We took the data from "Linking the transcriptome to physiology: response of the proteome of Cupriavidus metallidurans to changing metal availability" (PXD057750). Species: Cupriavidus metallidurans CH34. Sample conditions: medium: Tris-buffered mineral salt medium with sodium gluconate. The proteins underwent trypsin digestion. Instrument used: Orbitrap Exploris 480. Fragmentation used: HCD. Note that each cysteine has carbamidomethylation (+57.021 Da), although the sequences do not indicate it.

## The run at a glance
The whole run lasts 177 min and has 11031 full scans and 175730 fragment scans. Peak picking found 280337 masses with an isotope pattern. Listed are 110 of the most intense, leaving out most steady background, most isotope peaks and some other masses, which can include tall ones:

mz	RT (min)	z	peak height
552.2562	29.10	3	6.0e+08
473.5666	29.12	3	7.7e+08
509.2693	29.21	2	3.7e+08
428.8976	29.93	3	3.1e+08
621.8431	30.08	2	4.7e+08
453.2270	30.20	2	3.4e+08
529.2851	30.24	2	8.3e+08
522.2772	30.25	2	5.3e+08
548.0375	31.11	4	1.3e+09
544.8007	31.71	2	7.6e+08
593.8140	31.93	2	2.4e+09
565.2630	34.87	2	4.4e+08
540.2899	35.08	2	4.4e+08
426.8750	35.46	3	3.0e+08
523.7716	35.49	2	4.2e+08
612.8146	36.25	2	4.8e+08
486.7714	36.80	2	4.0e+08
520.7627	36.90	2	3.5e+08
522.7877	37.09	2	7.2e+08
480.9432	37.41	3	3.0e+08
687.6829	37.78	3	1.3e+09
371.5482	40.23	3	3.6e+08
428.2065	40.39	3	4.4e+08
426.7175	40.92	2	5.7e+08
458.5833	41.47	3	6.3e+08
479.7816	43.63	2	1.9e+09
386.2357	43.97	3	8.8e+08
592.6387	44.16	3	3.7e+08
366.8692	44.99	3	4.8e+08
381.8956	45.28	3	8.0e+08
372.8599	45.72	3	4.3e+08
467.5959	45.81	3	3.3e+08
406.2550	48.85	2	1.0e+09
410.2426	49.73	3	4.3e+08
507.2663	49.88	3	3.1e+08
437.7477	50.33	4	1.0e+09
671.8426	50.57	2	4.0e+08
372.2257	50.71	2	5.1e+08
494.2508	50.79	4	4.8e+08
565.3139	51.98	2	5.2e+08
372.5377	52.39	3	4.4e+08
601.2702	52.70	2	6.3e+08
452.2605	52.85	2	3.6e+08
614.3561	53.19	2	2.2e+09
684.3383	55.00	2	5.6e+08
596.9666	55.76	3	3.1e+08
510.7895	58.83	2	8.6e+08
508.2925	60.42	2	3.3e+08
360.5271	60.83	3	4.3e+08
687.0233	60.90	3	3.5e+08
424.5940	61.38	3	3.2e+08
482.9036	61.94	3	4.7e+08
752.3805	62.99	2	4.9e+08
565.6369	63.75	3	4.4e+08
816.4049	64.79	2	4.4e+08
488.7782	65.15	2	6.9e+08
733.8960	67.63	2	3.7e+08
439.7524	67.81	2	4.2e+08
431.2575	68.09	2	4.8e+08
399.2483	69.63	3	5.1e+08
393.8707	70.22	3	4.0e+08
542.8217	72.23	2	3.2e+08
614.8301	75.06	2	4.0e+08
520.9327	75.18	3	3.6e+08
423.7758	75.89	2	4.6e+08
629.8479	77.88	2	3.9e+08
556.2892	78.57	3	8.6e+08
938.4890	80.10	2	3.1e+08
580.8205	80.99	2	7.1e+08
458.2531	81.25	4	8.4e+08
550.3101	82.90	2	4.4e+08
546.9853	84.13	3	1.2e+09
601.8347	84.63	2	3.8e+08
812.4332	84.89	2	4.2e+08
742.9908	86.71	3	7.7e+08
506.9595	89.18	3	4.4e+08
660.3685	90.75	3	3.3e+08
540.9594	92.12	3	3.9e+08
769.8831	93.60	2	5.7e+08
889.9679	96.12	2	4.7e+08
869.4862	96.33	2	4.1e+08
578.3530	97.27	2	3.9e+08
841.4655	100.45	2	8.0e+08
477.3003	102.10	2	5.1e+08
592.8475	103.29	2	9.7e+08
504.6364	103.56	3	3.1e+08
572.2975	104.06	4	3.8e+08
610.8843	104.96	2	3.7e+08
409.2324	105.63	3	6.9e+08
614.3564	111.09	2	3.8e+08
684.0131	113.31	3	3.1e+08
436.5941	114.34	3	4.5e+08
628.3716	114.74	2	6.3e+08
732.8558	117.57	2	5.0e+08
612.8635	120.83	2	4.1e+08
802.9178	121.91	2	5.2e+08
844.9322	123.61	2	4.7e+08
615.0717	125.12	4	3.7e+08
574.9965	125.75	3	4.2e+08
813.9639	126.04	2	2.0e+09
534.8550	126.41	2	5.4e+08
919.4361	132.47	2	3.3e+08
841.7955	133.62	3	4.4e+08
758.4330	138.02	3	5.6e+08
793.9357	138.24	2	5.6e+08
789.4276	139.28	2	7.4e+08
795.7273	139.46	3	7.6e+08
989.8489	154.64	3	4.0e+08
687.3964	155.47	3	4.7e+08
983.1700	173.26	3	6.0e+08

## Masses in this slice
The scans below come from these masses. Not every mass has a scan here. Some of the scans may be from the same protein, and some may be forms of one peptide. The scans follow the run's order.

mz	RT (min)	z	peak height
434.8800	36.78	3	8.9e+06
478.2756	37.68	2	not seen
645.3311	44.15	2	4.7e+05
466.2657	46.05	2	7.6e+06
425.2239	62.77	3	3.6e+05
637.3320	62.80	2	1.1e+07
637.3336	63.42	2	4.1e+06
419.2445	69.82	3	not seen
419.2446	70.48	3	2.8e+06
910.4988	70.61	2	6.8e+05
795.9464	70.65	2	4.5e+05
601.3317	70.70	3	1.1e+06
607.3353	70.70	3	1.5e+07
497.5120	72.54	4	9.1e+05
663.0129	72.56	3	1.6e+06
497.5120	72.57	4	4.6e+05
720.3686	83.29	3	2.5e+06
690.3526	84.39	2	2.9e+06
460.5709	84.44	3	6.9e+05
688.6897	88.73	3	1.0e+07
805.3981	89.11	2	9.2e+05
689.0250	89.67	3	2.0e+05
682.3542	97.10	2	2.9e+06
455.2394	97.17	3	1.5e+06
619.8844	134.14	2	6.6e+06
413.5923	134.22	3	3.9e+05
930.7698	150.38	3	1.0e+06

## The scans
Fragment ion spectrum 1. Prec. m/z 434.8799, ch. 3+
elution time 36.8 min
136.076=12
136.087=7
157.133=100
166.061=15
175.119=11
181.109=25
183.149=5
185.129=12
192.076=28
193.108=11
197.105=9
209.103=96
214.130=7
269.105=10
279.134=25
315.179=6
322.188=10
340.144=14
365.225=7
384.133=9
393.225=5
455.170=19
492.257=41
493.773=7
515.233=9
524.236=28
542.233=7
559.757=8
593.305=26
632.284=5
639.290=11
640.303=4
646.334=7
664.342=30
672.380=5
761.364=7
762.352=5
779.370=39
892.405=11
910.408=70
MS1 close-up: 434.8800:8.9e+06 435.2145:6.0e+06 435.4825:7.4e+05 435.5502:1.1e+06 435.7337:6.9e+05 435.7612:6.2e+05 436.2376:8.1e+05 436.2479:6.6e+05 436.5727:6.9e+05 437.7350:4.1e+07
Peptide call: AIAHMDATGRPY (near certain, 99%)
Peak identities:
157.133 a2
209.103 int. AH
910.408 y8
492.257 y4
779.370 y7
664.342 y6
524.236 y9(2+)
593.305 y5
279.134 y2
181.109 int. AH-CO
455.170 int. AHMD
340.144 int. AHM
136.076 imm. Y
185.129 b2
892.405 y8-H2O
639.290 b6
269.105 int. HM
322.188 int. IAH
515.233 y9-H2O(2+)
384.133 int. HMD
559.757 y10(2+)
761.364 y7-H2O
646.334 y6-H2O
214.130 int. GR
315.179 int. TGR
393.225 b4

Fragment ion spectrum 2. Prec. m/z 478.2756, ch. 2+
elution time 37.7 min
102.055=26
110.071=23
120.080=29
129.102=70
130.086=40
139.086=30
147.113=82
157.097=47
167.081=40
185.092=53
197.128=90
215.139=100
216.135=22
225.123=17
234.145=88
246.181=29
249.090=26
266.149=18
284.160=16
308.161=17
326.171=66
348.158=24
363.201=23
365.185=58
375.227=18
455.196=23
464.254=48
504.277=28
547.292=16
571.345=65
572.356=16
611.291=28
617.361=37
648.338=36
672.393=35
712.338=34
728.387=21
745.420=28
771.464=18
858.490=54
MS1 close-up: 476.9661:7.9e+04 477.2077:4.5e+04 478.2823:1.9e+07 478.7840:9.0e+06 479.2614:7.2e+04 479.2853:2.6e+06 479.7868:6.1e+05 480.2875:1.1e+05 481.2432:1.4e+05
Peptide call: PSVTPVEVK (near certain, 99%)
Peak identities:
147.113 y1
129.102 y1-H2O
326.171 int. PVE
571.345 y5
858.490 y8
185.092 b2
464.254 b5-H2O
157.097 a2
130.086 y1-NH3
167.081 b2-H2O
672.393 y6
246.181 y2
102.055 imm. E
375.227 y3
771.464 y7
266.149 b3-H2O
308.161 int. PVE-H2O
284.160 b3

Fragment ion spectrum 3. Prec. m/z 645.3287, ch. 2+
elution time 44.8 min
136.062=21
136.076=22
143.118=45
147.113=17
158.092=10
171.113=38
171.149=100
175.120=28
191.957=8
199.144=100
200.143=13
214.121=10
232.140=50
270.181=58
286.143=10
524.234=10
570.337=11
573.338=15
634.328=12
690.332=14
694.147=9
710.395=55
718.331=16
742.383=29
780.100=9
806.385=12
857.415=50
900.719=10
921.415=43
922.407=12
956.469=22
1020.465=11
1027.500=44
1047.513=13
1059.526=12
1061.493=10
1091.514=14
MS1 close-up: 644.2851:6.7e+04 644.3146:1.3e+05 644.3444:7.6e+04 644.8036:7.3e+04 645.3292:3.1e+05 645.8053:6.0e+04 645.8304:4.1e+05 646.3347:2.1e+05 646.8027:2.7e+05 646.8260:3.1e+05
Peptide call: VVAVDGDGAALM(ox)R (near certain, 99%)
Peak identities:
171.149 a2
199.144 b2
270.181 b3
857.415 y9-CH4SO
143.118 int. VA-CO
921.415 y9
171.113 int. VA
742.383 y8-CH4SO
175.120 y1
1091.514 y11
806.385 y8
634.328 y6
1020.465 y10
570.337 y6-CH4SO
158.092 y1-NH3

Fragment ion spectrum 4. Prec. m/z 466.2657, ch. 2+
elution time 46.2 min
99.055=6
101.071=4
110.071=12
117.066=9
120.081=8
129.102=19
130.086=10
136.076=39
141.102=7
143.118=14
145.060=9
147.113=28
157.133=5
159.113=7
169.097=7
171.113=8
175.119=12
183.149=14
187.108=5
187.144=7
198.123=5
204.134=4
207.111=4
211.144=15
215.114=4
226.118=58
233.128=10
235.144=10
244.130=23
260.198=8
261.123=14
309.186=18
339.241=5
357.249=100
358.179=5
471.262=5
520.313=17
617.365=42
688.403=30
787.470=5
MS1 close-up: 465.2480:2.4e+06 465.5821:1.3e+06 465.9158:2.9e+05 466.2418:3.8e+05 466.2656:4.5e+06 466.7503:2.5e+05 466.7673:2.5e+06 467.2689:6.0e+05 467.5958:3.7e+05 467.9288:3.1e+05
Peptide call: GSVAPYPLK (near certain, 99%)
Peak identities:
357.249 y3
226.118 b3-H2O
617.365 y5
136.076 imm. Y
688.403 y6
147.113 y1
244.130 b3
129.102 y1-H2O
309.186 y5(2+)
520.313 y4
211.144 int. PL
261.123 int. PY
183.149 int. PL-CO
143.118 int. VA-CO
130.086 y1-NH3
233.128 int. PY-CO
117.066 a2
145.060 b2
171.113 int. VA
260.198 y2
169.097 int. AP
141.102 int. AP-CO
159.113 int. SV-CO
187.108 int. SV
471.262 int. PYPL
787.470 y7
339.241 y3-H2O

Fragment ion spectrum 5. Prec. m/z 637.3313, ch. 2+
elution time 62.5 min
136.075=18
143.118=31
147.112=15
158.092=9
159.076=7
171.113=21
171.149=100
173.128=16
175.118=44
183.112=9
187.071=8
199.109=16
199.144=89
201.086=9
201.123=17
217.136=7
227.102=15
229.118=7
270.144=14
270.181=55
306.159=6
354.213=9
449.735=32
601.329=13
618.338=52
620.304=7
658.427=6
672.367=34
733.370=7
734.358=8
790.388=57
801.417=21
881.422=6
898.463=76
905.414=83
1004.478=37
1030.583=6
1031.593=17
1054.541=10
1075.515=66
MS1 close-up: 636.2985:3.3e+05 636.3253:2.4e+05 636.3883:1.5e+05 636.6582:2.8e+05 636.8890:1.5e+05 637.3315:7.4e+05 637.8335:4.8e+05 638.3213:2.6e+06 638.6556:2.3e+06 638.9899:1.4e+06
Compared with scan 3, this peptide measures about 15.99 Da lighter. Recurring here: that scan's b2, b3 and y1. Shifted by that mass: scan 3's y6 to 618.338, y8 to 790.388, y9 to 905.414, y10 to 1004.478, y11 to 1075.515.
Peptide call: VVAVDGDGAALMR (near certain, 99%)
Peak identities:
171.149 a2
199.144 b2
905.414 y9
1075.515 y11
790.388 y8
270.181 b3
618.338 y6
175.118 y1
1004.478 y10
143.118 int. VA-CO
171.113 int. VA
158.092 y1-NH3
733.370 y7
306.159 y2

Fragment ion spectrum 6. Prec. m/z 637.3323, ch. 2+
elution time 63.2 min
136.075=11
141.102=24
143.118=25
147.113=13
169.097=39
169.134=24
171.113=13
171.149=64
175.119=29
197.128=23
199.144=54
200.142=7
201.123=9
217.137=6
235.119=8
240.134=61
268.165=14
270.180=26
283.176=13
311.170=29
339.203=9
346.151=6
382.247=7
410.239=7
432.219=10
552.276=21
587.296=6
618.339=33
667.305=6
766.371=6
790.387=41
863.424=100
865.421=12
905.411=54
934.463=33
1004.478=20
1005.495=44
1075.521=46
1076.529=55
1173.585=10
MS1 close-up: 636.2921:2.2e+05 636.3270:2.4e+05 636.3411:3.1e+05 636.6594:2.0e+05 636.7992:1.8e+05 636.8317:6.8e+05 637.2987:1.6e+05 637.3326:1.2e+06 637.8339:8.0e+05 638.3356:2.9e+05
The same precursor as scan 5. Shared peaks include scan 5's b2, b3, y1, y6, y8, y9, y10 and y11.
Peptide call: VVAVDGDGAALMR (near certain, 99%)
Peak identities:
171.149 a2
905.411 y9
199.144 b2
1075.521 y11
790.387 y8
618.339 y6
175.119 y1
270.180 b3
1004.478 y10
766.371 b9-H2O
Likely co-fragmented peptide: VPAAAPVDEFTR (2+, m/z 636.83): b2 197.128, b3 268.165, b4 339.203, b5 410.239, y4 552.276, y5 667.305, y7 863.424, y8 934.463, y9 1005.495, y10 1076.529, y11 1173.585

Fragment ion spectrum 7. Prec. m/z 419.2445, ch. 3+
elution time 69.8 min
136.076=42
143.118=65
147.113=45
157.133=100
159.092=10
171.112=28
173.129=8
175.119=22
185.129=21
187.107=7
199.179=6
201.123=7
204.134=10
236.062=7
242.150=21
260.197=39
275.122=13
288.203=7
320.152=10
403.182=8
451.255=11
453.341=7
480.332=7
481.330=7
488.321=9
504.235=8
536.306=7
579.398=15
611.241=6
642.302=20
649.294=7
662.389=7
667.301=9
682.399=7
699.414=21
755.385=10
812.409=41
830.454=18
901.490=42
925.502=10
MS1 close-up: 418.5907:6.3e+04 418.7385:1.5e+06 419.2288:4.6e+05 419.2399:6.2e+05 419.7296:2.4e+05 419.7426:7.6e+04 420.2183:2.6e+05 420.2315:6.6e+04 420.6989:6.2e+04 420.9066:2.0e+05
Peptide call: ALGLAMARPDLK (near certain, 99%)
Peak identities:
157.133 a2
143.118 int. LG-CO
147.113 y1
901.490 y8
260.197 y2
171.112 int. LG
242.150 b3
699.414 y6
185.129 b2
830.454 y7
451.255 y8(2+)
536.306 y10(2+)

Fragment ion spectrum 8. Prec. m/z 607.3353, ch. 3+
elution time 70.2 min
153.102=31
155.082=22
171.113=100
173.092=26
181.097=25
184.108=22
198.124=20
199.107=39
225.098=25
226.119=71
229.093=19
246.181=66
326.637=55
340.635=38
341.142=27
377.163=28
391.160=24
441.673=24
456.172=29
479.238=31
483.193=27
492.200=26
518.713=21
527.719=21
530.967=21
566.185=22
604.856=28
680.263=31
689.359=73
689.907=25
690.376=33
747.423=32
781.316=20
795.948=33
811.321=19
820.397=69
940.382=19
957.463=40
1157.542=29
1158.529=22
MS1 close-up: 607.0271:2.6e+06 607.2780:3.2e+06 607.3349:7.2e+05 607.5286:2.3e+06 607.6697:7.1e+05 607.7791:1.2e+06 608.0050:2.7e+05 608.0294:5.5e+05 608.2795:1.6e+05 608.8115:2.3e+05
Peptide call: AGTPDGLPRPSVTPVEVK (very likely, 90%)
Peak identities:
246.181 y2
795.948 y15(2+)
747.423 y14(2+)
604.856 y11(2+)
689.907 y13(2+)
530.967 y15(3+)

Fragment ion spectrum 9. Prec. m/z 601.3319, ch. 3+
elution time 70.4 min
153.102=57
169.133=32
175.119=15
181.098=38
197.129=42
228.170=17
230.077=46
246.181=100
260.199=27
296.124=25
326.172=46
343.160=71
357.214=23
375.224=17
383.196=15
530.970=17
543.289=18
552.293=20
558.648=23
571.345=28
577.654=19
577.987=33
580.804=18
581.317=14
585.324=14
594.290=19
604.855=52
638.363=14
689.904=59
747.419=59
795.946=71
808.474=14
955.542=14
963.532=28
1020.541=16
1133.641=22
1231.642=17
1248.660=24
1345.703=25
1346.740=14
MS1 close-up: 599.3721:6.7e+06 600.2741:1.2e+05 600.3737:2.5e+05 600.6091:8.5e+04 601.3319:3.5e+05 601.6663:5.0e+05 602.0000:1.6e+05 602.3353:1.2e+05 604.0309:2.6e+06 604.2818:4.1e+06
Peptide call: AGT(-h2o)PDGLPRPSVTPVEVK (toss-up, 40%)
Peak identities:
246.181 y2
795.946 y15(2+)
689.904 y13(2+)
747.419 y14(2+)
604.855 y11(2+)
326.172 int. PVE
577.987 y17(3+) M+1
571.345 y5
296.124 int. T(-h2o)PD
357.214 y3-H2O
558.648 y16(3+)
577.654 y17(3+)
594.290 b7
530.970 y15(3+)
228.170 y2-H2O
1231.642 b13
375.224 y3
955.542 y9
638.363 int. PRPSVT

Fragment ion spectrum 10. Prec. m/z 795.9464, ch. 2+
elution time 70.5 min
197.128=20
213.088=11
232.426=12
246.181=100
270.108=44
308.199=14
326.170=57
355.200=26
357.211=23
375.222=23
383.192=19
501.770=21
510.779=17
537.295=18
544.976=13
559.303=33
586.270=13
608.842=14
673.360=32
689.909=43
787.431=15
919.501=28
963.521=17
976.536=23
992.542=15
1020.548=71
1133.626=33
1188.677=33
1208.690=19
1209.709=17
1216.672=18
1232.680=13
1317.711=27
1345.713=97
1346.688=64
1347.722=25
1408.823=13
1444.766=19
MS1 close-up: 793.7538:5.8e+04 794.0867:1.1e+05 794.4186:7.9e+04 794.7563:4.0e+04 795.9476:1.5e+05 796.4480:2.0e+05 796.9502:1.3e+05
Compared with scan 2, this peptide measures about 635.34 Da heavier. Recurring here: that scan's y2 and y3. Moved by the same mass: that scan's b3 to 919.501 (b9 here).
Peptide call: PDGLPRPSVTPVEVK (near certain, 99%)
Peak identities:
246.181 y2
1345.713 b13
1020.548 b10
326.170 int. PVE
270.108 b3
689.909 y13(2+)
1188.677 a12
559.303 b11(2+)
673.360 b13(2+)
919.501 b9
1317.711 a13
355.200 a4
357.211 y3-H2O
375.222 y3
501.770 b10-H2O(2+)
197.128 int. PV
1208.690 y11
383.192 b4
1444.766 b14
1216.672 b12
510.779 b10(2+)
787.431 precursor-NH3(2+)
608.842 b12(2+)
213.088 b2

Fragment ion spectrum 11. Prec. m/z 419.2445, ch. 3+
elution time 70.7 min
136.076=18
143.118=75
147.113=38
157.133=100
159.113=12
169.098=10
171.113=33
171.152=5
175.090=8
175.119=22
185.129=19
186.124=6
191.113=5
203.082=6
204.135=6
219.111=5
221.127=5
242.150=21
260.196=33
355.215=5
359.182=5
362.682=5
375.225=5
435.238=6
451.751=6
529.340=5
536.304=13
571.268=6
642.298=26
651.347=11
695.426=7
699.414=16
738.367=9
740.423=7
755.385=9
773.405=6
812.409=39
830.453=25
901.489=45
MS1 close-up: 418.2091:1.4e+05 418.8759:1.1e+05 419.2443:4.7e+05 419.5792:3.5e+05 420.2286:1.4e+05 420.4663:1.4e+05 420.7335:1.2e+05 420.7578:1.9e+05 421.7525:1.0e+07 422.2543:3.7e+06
The same precursor as scan 7. Recurring here: scan 7's b2, b3, y1, y2, y6, y7, y8 and y10(2+).
Peptide call: ALGLAMARPDLK (near certain, 99%)
Peak identities:
157.133 a2
143.118 int. LG-CO
901.489 y8
147.113 y1
260.196 y2
171.113 int. LG
830.453 y7
242.150 b3
185.129 b2
699.414 y6
536.304 y10(2+)
375.225 y3

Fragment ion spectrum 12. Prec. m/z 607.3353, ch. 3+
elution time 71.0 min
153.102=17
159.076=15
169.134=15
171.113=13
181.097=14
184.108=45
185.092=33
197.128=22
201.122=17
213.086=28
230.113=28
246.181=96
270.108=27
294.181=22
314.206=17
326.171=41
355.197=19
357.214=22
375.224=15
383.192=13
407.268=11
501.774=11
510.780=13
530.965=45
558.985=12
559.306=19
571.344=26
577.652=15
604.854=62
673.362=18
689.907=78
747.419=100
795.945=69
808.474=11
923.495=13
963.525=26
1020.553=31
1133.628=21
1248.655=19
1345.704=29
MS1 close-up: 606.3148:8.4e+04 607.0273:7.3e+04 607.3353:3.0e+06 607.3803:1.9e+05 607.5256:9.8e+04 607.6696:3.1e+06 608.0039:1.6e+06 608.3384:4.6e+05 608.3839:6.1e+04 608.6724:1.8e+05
The same precursor as scan 8. The peaks in common include that scan's y2, y11(2+), y13(2+), y14(2+), y15(2+) and y15(3+).
Peptide call: AGTPDGLPRPSVTPVEVK (very likely, 90%)
Peak identities:
747.419 y14(2+)
246.181 y2
689.907 y13(2+)
795.945 y15(2+)
604.854 y11(2+)
530.965 y15(3+)
326.171 int. PVE
185.092 int. PS
213.086 int. PD
230.113 b3
270.108 int. PDG
571.344 y5
357.214 y3-H2O
197.128 int. PV
201.122 int. VT
375.224 y3
169.134 int. PV-CO
159.076 int. GT
171.113 int. GL
383.192 int. PDGL

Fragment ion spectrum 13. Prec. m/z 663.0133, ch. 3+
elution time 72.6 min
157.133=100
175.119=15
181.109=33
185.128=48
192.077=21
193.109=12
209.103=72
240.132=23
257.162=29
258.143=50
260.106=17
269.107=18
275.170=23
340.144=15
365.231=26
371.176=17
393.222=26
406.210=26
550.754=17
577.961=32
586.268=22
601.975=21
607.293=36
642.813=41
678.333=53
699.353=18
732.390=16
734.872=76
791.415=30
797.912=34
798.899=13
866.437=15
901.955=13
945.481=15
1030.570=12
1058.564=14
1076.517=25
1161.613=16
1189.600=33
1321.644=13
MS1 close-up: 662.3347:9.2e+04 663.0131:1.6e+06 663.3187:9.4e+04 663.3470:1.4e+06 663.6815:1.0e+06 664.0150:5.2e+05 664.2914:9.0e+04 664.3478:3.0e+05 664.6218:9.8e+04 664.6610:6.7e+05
Compared with scan 1, this peptide measures about 684.40 Da heavier. The peaks in common include that scan's b2 and b4. Shifted by that mass, divided by the ion's charge: that scan's y9(2+) to 866.437 (y15(2+) here), y10(2+) to 901.955 (y16(2+) here).
Peptide call: AIAHMDATGRPYALIMQK (near certain, 99%)
Peak identities:
157.133 a2
734.872 b14(2+)
209.103 int. AH
678.333 b13(2+)
258.143 y2-NH3
185.128 b2
642.813 b12(2+)
797.912 y14(2+)
181.109 int. AH-CO
577.961 y15(3+)
791.415 b15(2+)
257.162 y2-H2O
393.222 b4
365.231 a4
406.210 y3
275.170 y2
269.107 int. HM
260.106 int. MQ
732.390 y13(2+)
340.144 int. AHM
866.437 y15(2+)
901.955 y16(2+)

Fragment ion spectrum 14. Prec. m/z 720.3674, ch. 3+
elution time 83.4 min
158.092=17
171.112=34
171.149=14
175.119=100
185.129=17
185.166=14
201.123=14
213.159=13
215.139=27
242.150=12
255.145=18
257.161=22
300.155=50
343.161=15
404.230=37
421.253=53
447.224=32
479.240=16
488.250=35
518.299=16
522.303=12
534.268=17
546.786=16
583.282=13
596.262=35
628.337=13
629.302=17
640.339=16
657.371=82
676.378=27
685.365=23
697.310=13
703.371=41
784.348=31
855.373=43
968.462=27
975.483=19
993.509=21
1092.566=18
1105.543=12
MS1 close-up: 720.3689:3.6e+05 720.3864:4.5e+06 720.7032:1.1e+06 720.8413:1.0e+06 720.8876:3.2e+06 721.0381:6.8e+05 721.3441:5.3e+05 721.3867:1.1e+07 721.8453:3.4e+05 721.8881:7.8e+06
Peptide call: VIAHTPADSTVVLASTGFCGR (near certain, 99%)
Peak identities:
175.119 y1
421.253 b4
855.373 y8
488.250 b10-H2O(2+)
596.262 y5
784.348 y7
968.462 y9
993.509 b10
975.483 b10-H2O
1092.566 b11
185.129 int. IA
534.268 y10(2+)
158.092 y1-NH3
546.786 b11(2+)
185.166 a2
201.123 int. TV
697.310 y6
213.159 b2
522.303 b5

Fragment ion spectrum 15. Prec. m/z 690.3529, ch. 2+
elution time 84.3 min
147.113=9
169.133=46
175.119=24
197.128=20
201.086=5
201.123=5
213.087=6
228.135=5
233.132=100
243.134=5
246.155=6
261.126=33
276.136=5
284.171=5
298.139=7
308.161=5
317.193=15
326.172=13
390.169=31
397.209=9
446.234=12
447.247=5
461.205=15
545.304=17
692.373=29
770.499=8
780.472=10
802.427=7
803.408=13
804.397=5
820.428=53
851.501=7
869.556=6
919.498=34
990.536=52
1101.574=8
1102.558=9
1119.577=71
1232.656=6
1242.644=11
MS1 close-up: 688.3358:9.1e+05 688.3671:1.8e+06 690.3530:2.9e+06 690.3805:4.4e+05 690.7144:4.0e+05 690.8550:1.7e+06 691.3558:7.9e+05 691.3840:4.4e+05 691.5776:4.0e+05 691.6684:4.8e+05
Peptide call: M(ox)IEAVQFVEAAR (near certain, 99%)
Peak identities:
233.132 a2
1119.577 y10
820.428 y7
990.536 y9
919.498 y8
261.126 b2
390.169 b3
692.373 y6
175.119 y1
197.128 b2-CH4SO
545.304 y5
461.205 b4
317.193 y3
326.172 b3-CH4SO
803.408 y7-NH3
446.234 y4
397.209 b4-CH4SO
1102.558 y10-NH3
1101.574 y10-H2O
802.427 y7-H2O
246.155 y2
1232.656 y11
243.134 int. IE
228.135 int. VQ
201.086 int. EA
276.136 int. QF

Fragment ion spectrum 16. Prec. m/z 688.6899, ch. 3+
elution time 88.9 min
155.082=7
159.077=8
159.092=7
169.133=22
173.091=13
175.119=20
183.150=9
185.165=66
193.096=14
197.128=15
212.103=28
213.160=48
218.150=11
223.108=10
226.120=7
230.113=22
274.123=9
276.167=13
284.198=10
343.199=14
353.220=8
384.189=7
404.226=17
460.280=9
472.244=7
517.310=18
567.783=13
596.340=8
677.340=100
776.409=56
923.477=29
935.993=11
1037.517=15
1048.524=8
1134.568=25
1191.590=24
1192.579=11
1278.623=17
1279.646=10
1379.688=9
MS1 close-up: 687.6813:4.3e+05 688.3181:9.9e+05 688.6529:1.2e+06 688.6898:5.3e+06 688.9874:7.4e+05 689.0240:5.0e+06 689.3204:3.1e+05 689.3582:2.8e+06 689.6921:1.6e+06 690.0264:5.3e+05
Peptide call: VLASAATATSGPNFVCLQTR (near certain, 99%)
Peak identities:
677.340 y5
185.165 a2
776.409 y6
213.160 b2
923.477 y7
212.103 int. PN
1134.568 y9
1191.590 y10
230.113 int. QT
175.119 y1
517.310 y4
1278.623 y11
404.226 y3
1037.517 y8
343.199 int. LQT
173.091 int. AT
276.167 y2
284.198 b3
1379.688 y12
274.123 int. CL
159.077 int. AS
596.340 b7-H2O
353.220 b4-H2O
155.082 int. GP

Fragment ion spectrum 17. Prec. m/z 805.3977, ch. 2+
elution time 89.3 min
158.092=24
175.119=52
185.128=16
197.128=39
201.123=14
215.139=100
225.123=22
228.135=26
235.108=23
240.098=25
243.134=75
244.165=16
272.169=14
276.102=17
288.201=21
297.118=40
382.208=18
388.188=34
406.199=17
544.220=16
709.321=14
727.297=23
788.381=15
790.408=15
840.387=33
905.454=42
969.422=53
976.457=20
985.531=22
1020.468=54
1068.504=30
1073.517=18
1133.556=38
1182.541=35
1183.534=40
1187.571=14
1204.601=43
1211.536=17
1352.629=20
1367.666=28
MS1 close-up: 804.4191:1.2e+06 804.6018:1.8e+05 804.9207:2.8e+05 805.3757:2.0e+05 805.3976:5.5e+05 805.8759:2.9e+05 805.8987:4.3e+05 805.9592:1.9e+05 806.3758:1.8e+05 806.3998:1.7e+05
Peptide call: ELYALDDRPNQLY (near certain, 99%)
Peak identities:
215.139 a2
243.134 b2
1020.468 y8
1204.601 y10
905.454 y7
1133.556 y9
388.188 b3-H2O
1367.666 y11
235.108 int. YA
225.123 b2-H2O
976.457 b8
1073.517 b9
406.199 b3
185.128 int. AL
790.408 y6
1187.571 b10

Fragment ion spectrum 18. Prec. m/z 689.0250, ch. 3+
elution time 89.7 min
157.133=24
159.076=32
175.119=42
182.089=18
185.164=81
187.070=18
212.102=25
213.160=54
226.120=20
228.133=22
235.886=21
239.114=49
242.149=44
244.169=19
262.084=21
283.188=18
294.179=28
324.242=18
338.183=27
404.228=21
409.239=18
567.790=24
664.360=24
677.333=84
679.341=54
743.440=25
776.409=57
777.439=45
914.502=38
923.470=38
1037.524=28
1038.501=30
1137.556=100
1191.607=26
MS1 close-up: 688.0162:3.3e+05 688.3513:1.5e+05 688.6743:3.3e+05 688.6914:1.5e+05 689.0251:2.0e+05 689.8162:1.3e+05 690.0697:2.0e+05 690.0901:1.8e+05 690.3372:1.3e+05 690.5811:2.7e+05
Peptide call: VLASAATATSGPNFVCLQTR with an M+1 precursor (very likely, 90%)
Peak identities:
677.333 y5
185.164 a2
776.409 y6
213.160 b2
175.119 y1
923.470 y7
1037.524 y8
1191.607 y10
567.790 y9(2+)
404.228 y3

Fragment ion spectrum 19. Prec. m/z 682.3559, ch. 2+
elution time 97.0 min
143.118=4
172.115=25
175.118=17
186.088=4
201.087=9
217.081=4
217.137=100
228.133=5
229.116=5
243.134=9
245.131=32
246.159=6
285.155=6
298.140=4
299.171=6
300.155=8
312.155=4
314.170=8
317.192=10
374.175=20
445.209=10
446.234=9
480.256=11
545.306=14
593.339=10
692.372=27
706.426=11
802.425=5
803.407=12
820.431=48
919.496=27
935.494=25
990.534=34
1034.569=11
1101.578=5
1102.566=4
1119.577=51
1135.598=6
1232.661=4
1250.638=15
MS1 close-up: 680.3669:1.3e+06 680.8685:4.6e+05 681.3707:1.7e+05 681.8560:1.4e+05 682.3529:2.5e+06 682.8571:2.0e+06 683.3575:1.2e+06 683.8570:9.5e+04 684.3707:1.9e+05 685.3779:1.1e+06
Compared with scan 15, this peptide measures about 15.99 Da lighter. Recurring here: that scan's y4, y5, y6, y7, y8, y9, y10 and y11. Moved by the same mass: that scan's b2 to 245.131, b3 to 374.175, b4 to 445.209.
Peptide call: MIEAVQFVEAAR (near certain, 99%)
Peak identities:
217.137 a2
1119.577 y10
820.431 y7
990.534 y9
245.131 b2
692.372 y6
919.496 y8
374.175 b3
175.118 y1
545.306 y5
803.407 y7-NH3
445.209 b4
317.192 y3
446.234 y4
243.134 int. IE
201.087 int. EA
300.155 int. EAV
314.170 int. IEA
299.171 int. AVQ
246.159 y2
229.116 int. VE
228.133 int. VQ
802.425 y7-H2O
1101.578 y10-H2O
1232.661 y11

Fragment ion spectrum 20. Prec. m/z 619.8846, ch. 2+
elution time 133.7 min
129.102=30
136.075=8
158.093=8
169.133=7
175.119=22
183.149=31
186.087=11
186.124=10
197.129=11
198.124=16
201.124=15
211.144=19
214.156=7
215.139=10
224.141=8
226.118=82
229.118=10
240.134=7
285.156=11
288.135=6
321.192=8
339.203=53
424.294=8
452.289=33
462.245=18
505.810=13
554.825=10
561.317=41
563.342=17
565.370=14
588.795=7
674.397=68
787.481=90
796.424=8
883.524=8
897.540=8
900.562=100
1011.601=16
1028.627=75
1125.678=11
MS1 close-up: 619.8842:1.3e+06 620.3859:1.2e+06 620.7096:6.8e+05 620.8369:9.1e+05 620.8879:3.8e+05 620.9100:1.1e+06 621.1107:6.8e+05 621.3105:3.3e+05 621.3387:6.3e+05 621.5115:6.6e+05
Peptide call: LPQLLIVTWR (near certain, 99%)
Peak identities:
900.562 y7
787.481 y6
226.118 int. PQ
1028.627 y8
674.397 y5
339.203 b3
561.317 y4
452.289 b4
183.149 a2
175.119 y1
211.144 b2
462.245 y3
563.342 y9(2+)
198.124 int. PQ-CO
1011.601 y8-NH3
201.124 int. VT
565.370 b5
505.810 y8-H2O(2+)
1125.678 y9
554.825 y9-NH3(2+)
158.093 y1-NH3
424.294 a4
321.192 b3-H2O
288.135 int. TW

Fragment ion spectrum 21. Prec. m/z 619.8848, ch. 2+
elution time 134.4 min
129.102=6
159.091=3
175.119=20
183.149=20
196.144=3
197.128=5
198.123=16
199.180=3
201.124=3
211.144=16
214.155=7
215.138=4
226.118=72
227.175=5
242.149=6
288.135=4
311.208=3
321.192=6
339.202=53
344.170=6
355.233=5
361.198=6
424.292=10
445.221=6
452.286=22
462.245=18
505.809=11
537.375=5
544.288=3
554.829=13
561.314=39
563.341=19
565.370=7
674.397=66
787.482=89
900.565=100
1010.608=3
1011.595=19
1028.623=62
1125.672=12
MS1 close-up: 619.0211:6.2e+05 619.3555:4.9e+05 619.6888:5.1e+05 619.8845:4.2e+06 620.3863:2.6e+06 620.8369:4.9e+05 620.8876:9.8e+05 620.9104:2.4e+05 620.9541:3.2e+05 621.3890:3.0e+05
The same precursor as scan 20. Shared peaks include that scan's y3, y4, y5, y6, y7, y8, y9 and y9(2+).
Peptide call: LPQLLIVTWR (near certain, 99%)
Peak identities:
900.565 y7
787.482 y6
226.118 int. PQ
674.397 y5
1028.623 y8
339.202 b3
561.314 y4
452.286 b4
175.119 y1
183.149 a2
563.341 y9(2+)
1011.595 y8-NH3
462.245 y3
198.123 int. PQ-CO
211.144 b2
554.829 y9-NH3(2+)
1125.672 y9
505.809 y8-H2O(2+)
424.292 a4
565.370 b5
214.155 int. QL-CO
321.192 b3-H2O
361.198 y2
344.170 y2-NH3
445.221 y3-NH3
242.149 int. QL
537.375 a5
355.233 int. QLL
227.175 int. LL
288.135 int. TW
544.288 y4-NH3
199.180 int. LL-CO
159.091 imm. W
201.124 int. VT
1010.608 y8-H2O
311.208 a3

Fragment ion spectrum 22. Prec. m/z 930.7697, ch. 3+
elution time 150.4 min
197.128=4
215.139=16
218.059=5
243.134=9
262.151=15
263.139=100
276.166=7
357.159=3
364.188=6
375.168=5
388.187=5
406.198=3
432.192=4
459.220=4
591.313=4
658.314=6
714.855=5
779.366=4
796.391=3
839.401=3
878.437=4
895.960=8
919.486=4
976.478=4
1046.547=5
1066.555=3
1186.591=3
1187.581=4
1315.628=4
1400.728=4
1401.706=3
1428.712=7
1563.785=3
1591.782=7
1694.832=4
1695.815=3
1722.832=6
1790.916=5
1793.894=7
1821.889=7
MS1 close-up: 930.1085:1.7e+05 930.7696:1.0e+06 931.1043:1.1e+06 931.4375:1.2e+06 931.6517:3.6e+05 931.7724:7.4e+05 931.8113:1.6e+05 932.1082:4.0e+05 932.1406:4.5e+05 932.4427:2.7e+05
Relative to scan 17, this peptide measures about 1180.51 Da heavier. The peaks in common include that scan's b2, b3, b8 and b10.
Peptide call: ELYALDDRPNQLYMVGSMGCLTPF (very likely, 90%)
Peak identities:
263.139 y2
215.139 a2
243.134 b2
1591.782 b13
1428.712 b12
1821.889 b15
1793.894 a15
658.314 b11(2+)
364.188 y3
1722.832 b14
388.187 b3-H2O
218.059 int. GC
714.855 b12(2+)
375.168 int. CLT
432.192 int. GCLT
976.478 b8
1315.628 b11
1187.581 b10
1694.832 a14
459.220 b4-H2O
796.391 b13(2+)
406.198 b3
1563.785 a13
357.159 int. CLT-H2O

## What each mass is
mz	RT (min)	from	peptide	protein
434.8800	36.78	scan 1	AIAHMDATGRPY	ppd
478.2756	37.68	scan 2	PSVTPVEVK	ppd
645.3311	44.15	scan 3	VVAVDGDGAALM(ox)R	ppd
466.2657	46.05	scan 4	GSVAPYPLK	ppd
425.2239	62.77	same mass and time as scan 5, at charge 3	VVAVDGDGAALMR	ppd
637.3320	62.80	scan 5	VVAVDGDGAALMR	ppd
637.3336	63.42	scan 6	VVAVDGDGAALMR	ppd
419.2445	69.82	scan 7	ALGLAMARPDLK	ppd
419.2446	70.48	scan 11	ALGLAMARPDLK	ppd
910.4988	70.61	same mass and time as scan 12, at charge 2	AGTPDGLPRPSVTPVEVK	ppd
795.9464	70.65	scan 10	PDGLPRPSVTPVEVK	ppd
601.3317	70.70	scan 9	AGT(-h2o)PDGLPRPSVTPVEVK (only a guess)	ppd, if the peptide is right
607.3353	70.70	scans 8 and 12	AGTPDGLPRPSVTPVEVK	ppd
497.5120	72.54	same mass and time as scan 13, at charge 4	AIAHMDATGRPYALIMQK	ppd
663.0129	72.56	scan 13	AIAHMDATGRPYALIMQK	ppd
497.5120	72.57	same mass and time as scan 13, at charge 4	AIAHMDATGRPYALIMQK	ppd
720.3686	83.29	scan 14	VIAHTPADSTVVLASTGFCGR	ppd
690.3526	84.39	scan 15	M(ox)IEAVQFVEAAR	ppd
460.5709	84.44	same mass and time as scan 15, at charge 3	M(ox)IEAVQFVEAAR	ppd
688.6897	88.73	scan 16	VLASAATATSGPNFVCLQTR	ppd
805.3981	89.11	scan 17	ELYALDDRPNQLY	ppd
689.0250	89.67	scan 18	VLASAATATSGPNFVCLQTR with an M+1 precursor	ppd
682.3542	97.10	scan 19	MIEAVQFVEAAR	ppd
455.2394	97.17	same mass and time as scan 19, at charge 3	MIEAVQFVEAAR	ppd
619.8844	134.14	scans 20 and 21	LPQLLIVTWR	ppd
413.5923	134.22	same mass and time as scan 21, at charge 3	LPQLLIVTWR	ppd
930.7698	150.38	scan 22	ELYALDDRPNQLYMVGSMGCLTPF	ppd

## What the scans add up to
- Scans 1, 2, 3, 4, 5, 6, 7, 8, 10, 11, 12, 13, 14, 15, 16, 17, 18, 19, 20, 21 and 22: 14 peptides of Phosphonopyruvate decarboxylase (ppd, Q1LMD8). These scans cover residues 1-12, 93-102, 149-175, 208-277 and 341-378 of its 399 residues. Scan 9 may belong here too.